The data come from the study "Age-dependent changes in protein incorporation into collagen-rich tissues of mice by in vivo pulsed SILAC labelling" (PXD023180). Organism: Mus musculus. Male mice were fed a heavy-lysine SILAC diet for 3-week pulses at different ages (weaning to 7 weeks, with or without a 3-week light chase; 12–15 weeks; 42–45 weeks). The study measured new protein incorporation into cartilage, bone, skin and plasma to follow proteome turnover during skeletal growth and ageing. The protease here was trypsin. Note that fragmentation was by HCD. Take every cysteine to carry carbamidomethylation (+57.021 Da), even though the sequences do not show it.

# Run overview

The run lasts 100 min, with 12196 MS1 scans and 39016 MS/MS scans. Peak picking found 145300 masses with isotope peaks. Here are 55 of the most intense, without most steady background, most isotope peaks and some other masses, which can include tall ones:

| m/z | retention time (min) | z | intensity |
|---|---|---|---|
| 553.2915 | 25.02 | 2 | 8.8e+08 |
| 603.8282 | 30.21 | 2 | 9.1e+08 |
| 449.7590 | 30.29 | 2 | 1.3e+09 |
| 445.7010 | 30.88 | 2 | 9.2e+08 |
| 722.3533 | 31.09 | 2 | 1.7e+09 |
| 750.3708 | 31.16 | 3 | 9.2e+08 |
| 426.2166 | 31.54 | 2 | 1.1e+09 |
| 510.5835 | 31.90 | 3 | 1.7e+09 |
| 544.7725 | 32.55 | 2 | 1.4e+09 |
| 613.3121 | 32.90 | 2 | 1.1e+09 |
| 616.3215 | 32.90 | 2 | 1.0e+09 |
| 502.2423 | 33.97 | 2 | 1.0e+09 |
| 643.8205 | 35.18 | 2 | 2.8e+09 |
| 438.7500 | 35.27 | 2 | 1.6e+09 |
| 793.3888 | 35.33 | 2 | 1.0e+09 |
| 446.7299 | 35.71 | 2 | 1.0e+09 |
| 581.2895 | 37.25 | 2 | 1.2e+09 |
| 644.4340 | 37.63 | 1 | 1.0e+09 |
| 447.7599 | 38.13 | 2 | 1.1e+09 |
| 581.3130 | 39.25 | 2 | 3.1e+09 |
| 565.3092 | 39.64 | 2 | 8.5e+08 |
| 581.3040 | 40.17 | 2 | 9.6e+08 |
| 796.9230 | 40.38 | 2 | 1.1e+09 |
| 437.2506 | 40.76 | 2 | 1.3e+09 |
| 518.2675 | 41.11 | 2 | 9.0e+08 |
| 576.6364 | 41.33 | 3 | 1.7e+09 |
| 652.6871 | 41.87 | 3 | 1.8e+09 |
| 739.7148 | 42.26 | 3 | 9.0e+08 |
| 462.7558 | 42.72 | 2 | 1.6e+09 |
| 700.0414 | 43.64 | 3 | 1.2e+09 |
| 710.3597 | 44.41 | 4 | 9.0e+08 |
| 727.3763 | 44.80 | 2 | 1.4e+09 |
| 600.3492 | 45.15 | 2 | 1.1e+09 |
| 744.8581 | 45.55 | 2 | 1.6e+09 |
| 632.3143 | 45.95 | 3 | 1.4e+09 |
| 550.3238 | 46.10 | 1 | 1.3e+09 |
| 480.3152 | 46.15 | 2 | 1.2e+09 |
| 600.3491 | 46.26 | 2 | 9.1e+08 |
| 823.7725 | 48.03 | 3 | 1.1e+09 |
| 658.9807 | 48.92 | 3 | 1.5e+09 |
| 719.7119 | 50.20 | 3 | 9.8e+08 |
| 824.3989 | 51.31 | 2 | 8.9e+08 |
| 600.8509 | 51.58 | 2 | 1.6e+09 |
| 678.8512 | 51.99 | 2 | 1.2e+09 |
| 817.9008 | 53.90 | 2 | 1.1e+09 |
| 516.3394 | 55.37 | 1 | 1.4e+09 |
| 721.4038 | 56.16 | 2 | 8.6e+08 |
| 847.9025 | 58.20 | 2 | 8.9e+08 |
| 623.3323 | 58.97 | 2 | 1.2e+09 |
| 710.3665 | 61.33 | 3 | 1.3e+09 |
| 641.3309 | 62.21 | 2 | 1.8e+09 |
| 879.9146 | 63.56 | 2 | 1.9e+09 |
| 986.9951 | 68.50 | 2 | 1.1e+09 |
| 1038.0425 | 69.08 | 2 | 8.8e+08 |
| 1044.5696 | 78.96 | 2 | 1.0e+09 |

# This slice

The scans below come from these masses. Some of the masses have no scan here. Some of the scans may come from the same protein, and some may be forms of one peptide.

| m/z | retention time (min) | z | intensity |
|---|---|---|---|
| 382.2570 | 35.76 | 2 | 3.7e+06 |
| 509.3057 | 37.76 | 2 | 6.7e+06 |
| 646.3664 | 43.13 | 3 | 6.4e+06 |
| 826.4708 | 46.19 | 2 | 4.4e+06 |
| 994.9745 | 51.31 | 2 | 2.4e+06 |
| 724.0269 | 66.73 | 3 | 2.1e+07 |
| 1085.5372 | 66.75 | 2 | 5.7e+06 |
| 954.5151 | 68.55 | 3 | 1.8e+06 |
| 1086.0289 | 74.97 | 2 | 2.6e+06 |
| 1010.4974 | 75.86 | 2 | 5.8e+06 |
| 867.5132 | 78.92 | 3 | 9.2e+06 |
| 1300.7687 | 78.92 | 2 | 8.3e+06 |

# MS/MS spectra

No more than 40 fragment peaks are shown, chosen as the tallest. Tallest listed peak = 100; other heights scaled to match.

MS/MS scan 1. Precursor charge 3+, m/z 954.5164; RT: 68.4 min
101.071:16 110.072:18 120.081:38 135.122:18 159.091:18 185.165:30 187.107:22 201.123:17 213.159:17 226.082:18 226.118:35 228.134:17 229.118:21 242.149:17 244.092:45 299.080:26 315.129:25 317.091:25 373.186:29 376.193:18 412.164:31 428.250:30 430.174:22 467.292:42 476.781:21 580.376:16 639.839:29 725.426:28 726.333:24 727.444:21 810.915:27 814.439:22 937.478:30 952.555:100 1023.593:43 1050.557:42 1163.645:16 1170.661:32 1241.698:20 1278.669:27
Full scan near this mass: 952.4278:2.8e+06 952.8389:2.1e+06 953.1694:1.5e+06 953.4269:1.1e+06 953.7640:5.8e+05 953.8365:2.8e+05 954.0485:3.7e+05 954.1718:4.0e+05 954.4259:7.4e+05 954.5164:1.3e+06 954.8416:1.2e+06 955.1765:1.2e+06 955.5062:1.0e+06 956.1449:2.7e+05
Rank 1: AGLSLK(+6)DMDLIDVNEAFAPQFLSVQK(+6) (fairly confident)
Peak identities: 101.07: a2, 120.08: imm(F), 135.12: y1-H2O, 187.11: internal-SV, 201.12: internal-LS, 226.08: internal-NE-H2O, 226.12: internal-PQ, 228.13: internal-VQ, 229.12: internal-DL, 242.15: b3, 244.09: internal-NE, 315.13: internal-NEA, 373.19: internal-PQF, 428.25: internal-LSVQ, 467.29: y4, 476.78: y8^2+, 580.38: y5, 639.84: b12^2+, 727.44: y6, 810.92: b15^2+, 937.48: b9, 952.56: y8, 1023.59: y9, 1050.56: b10, 1163.65: b11, 1170.66: y10, 1241.70: y11, 1278.67: b12

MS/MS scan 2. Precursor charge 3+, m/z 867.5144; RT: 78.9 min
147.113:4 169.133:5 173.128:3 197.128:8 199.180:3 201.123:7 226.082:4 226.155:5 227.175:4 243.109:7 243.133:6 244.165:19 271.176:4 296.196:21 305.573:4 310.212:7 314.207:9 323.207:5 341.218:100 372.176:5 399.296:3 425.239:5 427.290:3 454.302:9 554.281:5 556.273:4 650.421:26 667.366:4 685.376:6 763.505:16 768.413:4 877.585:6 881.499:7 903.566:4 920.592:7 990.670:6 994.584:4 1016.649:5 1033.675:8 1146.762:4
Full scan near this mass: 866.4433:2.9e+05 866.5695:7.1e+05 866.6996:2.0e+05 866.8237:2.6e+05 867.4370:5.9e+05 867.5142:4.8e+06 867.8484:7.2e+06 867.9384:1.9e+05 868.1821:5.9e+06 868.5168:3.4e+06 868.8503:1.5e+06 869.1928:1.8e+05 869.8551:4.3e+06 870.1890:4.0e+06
Rank 1: LSLLEELTLAENQLLR(cit)LPVLPPK (fairly confident)
Peak identities: 147.11: y1, 169.13: internal-PV-CO, 173.13: a2, 197.13: internal-PV, 199.18: internal-LL-CO, 201.12: b2, 226.16: y2-H2O, 227.18: internal-LL, 243.11: internal-NQ, 243.13: internal-LE, 244.17: y2, 271.18: internal-LR(cit), 296.20: b3-H2O, 310.21: internal-LPV, 314.21: b3, 323.21: y3-H2O, 341.22: y3, 372.18: internal-LEE, 399.30: a4, 427.29: b4, 454.30: y4, 650.42: y6, 667.37: b6-H2O, 685.38: b6, 763.51: y7, 881.50: b8-H2O, 903.57: y8-NH3, 920.59: y8, 994.58: b9-H2O, 1016.65: y9-NH3, 1033.68: y9, 1146.76: y10

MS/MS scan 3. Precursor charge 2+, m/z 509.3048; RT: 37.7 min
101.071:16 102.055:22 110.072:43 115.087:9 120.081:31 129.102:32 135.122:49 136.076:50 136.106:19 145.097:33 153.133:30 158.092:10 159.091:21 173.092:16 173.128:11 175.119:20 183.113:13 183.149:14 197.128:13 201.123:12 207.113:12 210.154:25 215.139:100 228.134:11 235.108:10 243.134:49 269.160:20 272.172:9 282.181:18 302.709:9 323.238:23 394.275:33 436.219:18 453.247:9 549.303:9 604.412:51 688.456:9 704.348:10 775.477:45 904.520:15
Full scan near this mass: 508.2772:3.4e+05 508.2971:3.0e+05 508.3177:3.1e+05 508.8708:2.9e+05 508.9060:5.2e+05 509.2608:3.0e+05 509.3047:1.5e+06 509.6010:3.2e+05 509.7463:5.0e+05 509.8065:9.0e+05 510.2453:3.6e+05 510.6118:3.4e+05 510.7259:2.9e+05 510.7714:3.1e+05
Rank 1: LEGNPIALGK(+6) (confident)
Peak identities: 102.06: imm(E), 135.12: y1-H2O, 136.11: y1-NH3, 153.13: y1, 210.15: y2, 215.14: a2, 243.13: b2, 282.18: internal-PIA, 302.71: y6^2+, 323.24: y3, 394.28: y4, 604.41: y6, 775.48: y8, 904.52: y9

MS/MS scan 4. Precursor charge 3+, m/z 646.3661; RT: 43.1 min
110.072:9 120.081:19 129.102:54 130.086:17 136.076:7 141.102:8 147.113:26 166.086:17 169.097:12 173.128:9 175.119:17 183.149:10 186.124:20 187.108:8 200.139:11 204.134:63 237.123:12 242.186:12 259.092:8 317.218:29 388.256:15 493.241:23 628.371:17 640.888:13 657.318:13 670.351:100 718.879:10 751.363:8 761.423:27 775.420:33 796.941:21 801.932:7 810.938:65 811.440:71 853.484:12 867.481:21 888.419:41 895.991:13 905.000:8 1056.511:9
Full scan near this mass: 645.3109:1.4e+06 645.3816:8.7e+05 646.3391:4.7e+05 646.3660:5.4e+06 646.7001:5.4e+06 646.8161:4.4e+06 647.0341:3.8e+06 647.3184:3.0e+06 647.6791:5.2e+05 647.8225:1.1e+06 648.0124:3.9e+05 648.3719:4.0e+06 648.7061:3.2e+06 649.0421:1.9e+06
Rank 1: ERIEEIRLEGNPIALGK (fairly confident)
Peak identities: 129.10: y1-H2O, 130.09: y1-NH3, 147.11: y1, 186.12: y2-H2O, 187.11: y2-NH3, 204.13: y2, 259.09: internal-EE, 317.22: y3, 388.26: y4, 640.89: y12^2+, 657.32: b5, 670.35: b11^2+, 718.88: b12^2+, 761.42: y14-NH3^2+, 775.42: b13^2+, 801.93: b14-H2O^2+, 810.94: b14^2+, 811.44: b14^2+ iso1, 867.48: b15^2+, 895.99: b16^2+

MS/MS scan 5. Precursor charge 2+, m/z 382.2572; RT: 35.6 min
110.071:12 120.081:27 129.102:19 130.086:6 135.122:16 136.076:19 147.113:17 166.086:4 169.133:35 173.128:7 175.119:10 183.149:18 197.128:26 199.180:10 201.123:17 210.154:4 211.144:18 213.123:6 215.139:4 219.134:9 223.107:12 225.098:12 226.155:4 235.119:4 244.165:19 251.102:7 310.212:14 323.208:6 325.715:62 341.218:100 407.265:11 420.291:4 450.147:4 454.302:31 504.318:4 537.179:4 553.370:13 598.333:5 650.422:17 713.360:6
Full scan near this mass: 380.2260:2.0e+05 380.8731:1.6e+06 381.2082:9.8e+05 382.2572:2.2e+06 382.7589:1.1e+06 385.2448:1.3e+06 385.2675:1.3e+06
Relative to scan 2, this peptide measures about 1837.02 Da lighter. The peaks in common include that scan's y1, y2, y3, y4 and y6.
Rank 1: LPVLPPK (confident)
Peak identities: 129.10: y1-H2O, 130.09: y1-NH3, 147.11: y1, 169.13: internal-PV-CO, 183.15: a2, 197.13: internal-PV, 211.14: b2, 226.16: y2-H2O, 244.17: y2, 310.21: b3, 323.21: y3-H2O, 325.72: y6^2+, 341.22: y3, 407.27: internal-PVLP, 454.30: y4, 504.32: internal-PVLPP, 553.37: y5, 650.42: y6

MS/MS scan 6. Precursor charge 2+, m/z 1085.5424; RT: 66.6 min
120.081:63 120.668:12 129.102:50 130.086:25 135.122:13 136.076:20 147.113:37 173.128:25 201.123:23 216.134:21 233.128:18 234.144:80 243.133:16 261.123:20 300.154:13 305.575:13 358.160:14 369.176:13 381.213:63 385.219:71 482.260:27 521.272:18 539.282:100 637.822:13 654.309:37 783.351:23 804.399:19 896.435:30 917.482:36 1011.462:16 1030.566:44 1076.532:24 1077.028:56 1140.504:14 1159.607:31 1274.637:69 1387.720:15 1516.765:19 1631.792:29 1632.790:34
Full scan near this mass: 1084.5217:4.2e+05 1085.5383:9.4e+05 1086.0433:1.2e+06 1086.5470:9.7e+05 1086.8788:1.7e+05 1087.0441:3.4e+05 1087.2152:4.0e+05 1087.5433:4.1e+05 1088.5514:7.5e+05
Rank 1: RLDFTGNLIEDIEDGTFSK (confident)
Peak identities: 120.08: imm(F), 129.10: y1-H2O, 130.09: y1-NH3, 147.11: y1, 216.13: y2-H2O, 234.14: y2, 243.13: internal-IE, 358.16: internal-IED, 381.21: y3, 385.22: b3, 482.26: y4, 521.27: y5-H2O, 539.28: y5, 637.82: b11^2+, 654.31: y6, 783.35: y7, 804.40: b7, 896.44: y8, 917.48: b8, 1011.46: y9, 1030.57: b9, 1076.53: parent-H2O^2+, 1077.03: parent-NH3^2+, 1140.50: y10, 1159.61: b10, 1274.64: b11, 1387.72: b12, 1516.77: b13, 1631.79: b14, 1632.79: b14 iso1

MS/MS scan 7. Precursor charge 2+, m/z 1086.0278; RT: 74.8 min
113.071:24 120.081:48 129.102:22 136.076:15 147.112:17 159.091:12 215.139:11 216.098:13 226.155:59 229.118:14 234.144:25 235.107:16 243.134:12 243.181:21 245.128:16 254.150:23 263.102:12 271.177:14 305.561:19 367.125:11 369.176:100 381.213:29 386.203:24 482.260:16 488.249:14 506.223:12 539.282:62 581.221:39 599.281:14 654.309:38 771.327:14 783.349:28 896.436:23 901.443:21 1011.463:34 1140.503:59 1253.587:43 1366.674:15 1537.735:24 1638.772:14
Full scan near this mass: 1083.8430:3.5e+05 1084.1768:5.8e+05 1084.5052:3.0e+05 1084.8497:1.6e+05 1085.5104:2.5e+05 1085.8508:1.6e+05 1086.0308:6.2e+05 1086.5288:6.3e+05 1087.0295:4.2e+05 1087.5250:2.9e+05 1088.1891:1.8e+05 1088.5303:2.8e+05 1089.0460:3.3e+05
Against scan 6, this peptide measures about 0.97 Da heavier. The peaks in common include that scan's y3, y4, y5, y6, y7, y8, y9 and y10.
Rank 1: R(cit)LDFTGNLIEDIEDGTFSK (fairly confident)
Peak identities: 120.08: imm(F), 129.10: y1-H2O, 147.11: y1, 215.14: internal-IE-CO, 229.12: internal-LD, 234.14: y2, 235.11: internal-FS, 243.13: internal-IE, 243.18: a2, 254.15: b2-NH3, 263.10: internal-DF, 271.18: b2, 369.18: b3-NH3, 381.21: y3, 386.20: b3, 482.26: y4, 539.28: y5, 654.31: y6, 783.35: y7, 896.44: y8, 901.44: b8-NH3, 1011.46: y9, 1140.50: y10, 1253.59: y11, 1366.67: y12, 1537.74: y14, 1638.77: y15

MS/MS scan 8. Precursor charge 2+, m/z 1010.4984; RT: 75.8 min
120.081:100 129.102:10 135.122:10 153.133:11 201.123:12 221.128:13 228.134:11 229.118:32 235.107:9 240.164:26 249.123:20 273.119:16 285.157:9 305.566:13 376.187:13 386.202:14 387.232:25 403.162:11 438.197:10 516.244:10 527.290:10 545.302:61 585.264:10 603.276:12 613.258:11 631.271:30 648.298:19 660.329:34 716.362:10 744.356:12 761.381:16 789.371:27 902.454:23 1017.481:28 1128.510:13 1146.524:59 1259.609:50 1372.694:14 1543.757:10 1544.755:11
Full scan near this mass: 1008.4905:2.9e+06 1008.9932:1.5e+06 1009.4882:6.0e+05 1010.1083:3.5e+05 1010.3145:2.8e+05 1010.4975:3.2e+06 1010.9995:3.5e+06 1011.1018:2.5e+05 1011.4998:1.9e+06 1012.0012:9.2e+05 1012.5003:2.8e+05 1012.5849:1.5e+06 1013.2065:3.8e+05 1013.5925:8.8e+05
Rank 1: LDFTGNLIEDIEDGTFSK(+6) (confident)
Peak identities: 120.08: imm(F), 135.12: y1-H2O, 153.13: y1, 201.12: a2, 221.13: internal-FT-CO, 228.13: internal-NL, 229.12: b2, 235.11: internal-FS, 240.16: y2, 249.12: internal-FT, 273.12: internal-TGN, 285.16: internal-GNL, 376.19: b3, 386.20: internal-TGNL, 387.23: y3, 516.24: b5-H2O, 527.29: y5-H2O, 545.30: y5, 631.27: b6-NH3, 648.30: b6, 660.33: y6, 744.36: b7-NH3, 761.38: b7, 789.37: y7, 902.45: y8, 1017.48: y9, 1128.51: y10-H2O, 1146.52: y10, 1259.61: y11, 1372.69: y12, 1543.76: y14, 1544.76: y14 iso1

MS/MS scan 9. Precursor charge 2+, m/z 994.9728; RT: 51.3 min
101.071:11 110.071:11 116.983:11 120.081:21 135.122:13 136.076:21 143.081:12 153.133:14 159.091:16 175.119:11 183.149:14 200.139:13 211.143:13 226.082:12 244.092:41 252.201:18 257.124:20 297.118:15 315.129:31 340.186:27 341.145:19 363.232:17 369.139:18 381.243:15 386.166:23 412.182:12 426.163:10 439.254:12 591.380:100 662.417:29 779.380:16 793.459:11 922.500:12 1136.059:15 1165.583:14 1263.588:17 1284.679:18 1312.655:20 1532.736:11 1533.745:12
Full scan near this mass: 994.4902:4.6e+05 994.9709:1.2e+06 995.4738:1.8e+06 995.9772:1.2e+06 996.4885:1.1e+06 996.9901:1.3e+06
Rank 1: AANEAGYFNEEMAPIEVK(+6) (confident)
Peak identities: 120.08: imm(F), 135.12: y1-H2O, 136.08: imm(Y), 143.08: b2, 153.13: y1, 183.15: internal-PI-CO, 211.14: internal-PI, 226.08: internal-NE-H2O, 244.09: internal-NE, 252.20: y2, 257.12: b3, 297.12: internal-ANE-H2O, 315.13: internal-ANE, 340.19: internal-PIE, 363.23: y3-H2O, 369.14: b4-NH3, 381.24: y3, 386.17: b4, 439.25: internal-PIEV, 591.38: y5, 662.42: y6, 793.46: y7, 922.50: y8, 1165.58: y10, 1312.66: y11, 1532.74: y13, 1533.75: y13 iso1

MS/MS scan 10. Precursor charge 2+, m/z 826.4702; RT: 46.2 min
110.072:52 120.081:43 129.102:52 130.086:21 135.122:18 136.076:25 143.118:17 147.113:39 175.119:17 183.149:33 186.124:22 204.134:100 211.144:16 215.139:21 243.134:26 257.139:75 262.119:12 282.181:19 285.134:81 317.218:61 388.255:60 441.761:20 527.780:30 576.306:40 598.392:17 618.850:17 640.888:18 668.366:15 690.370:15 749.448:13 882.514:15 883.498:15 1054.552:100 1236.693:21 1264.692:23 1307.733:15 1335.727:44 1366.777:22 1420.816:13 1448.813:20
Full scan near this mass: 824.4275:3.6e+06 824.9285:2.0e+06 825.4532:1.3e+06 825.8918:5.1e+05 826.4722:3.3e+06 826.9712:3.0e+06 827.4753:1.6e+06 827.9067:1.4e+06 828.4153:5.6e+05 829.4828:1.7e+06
Compared with scan 4, this peptide measures about 285.15 Da lighter. Recurring here: scan 4's y1, y2, y3, y4 and y12^2+. Shifted by that mass, divided by the ion's charge: that scan's b11^2+ to 527.78 (b9^2+ here), b12^2+ to 576.31 (b10^2+ here), b14^2+ to 668.37 (b12^2+ here).
Rank 1: IEEIRLEGNPIALGK (confident)
Peak identities: 129.10: y1-H2O, 130.09: y1-NH3, 147.11: y1, 183.15: internal-PI-CO, 186.12: y2-H2O, 204.13: y2, 211.14: internal-PI, 215.14: a2, 243.13: b2, 282.18: internal-PIA, 317.22: y3, 388.26: y4, 527.78: b9^2+, 576.31: b10^2+, 598.39: y6, 640.89: y12^2+, 668.37: b12^2+, 1054.55: b9, 1236.69: a11, 1264.69: b11, 1307.73: a12, 1335.73: b12, 1420.82: a13, 1448.81: b13

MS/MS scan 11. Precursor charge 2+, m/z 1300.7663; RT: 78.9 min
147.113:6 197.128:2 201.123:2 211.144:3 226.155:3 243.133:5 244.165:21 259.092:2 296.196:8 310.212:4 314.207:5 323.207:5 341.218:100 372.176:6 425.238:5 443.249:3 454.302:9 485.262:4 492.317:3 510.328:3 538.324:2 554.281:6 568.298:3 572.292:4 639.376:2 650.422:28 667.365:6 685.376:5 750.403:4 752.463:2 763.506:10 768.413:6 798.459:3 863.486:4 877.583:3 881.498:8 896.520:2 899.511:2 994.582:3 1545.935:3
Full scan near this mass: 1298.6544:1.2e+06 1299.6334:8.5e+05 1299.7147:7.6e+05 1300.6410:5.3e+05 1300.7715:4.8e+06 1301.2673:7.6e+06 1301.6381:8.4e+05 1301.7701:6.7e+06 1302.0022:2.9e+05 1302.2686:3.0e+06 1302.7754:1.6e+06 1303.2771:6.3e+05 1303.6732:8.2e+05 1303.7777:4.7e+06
Same neutral mass as scan 2, at another charge and at about the same time. The peaks in common include scan 2's b3, b6, y1, y2, y3, y4, y6 and y7.
Rank 1: LSLLEELTLAENQLLR(cit)LPVLPPK (fairly confident)
Peak identities: 147.11: y1, 197.13: internal-PV, 201.12: b2, 211.14: internal-LP, 226.16: y2-H2O, 243.13: internal-LE, 244.17: y2, 259.09: internal-EE, 296.20: b3-H2O, 310.21: internal-LPV, 314.21: b3, 323.21: y3-H2O, 341.22: y3, 372.18: internal-LEE, 443.25: internal-SLLE, 454.30: y4, 485.26: internal-LLEE, 538.32: b5-H2O, 650.42: y6, 667.37: b6-H2O, 685.38: b6, 763.51: y7, 798.46: b7, 881.50: b8-H2O, 899.51: b8, 994.58: b9-H2O

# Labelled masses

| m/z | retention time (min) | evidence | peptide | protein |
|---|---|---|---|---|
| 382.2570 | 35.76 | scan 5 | LPVLPPK | Ogn |
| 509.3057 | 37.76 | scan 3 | LEGNPIALGK(+6) | Ogn |
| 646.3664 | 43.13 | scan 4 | ERIEEIRLEGNPIALGK | Ogn |
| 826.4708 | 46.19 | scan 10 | IEEIRLEGNPIALGK | Ogn |
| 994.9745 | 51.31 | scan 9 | AANEAGYFNEEMAPIEVK(+6) | Acaa2 |
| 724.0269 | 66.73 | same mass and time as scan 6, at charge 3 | RLDFTGNLIEDIEDGTFSK | Ogn |
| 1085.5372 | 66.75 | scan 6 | RLDFTGNLIEDIEDGTFSK | Ogn |
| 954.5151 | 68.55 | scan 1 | AGLSLK(+6)DMDLIDVNEAFAPQFLSVQK(+6) | Acaa2 |
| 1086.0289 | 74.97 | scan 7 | R(cit)LDFTGNLIEDIEDGTFSK | Ogn |
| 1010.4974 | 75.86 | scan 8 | LDFTGNLIEDIEDGTFSK(+6) | Ogn |
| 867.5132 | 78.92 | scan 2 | LSLLEELTLAENQLLR(cit)LPVLPPK | Ogn |
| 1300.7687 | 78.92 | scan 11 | LSLLEELTLAENQLLR(cit)LPVLPPK | Ogn |

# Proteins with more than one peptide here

- Scans 1 and 9: 2 peptides of 3-ketoacyl-CoA thiolase, mitochondrial (Acaa2, Q8BWT1). These scans cover residues 192-209 and 307-332 of its 397 residues.
- Scans 2, 3, 4, 5, 6, 7, 8, 10 and 11: 7 peptides of Mimecan (Ogn, Q62000). These scans cover residues 147-188 and 265-281 of its 298 residues.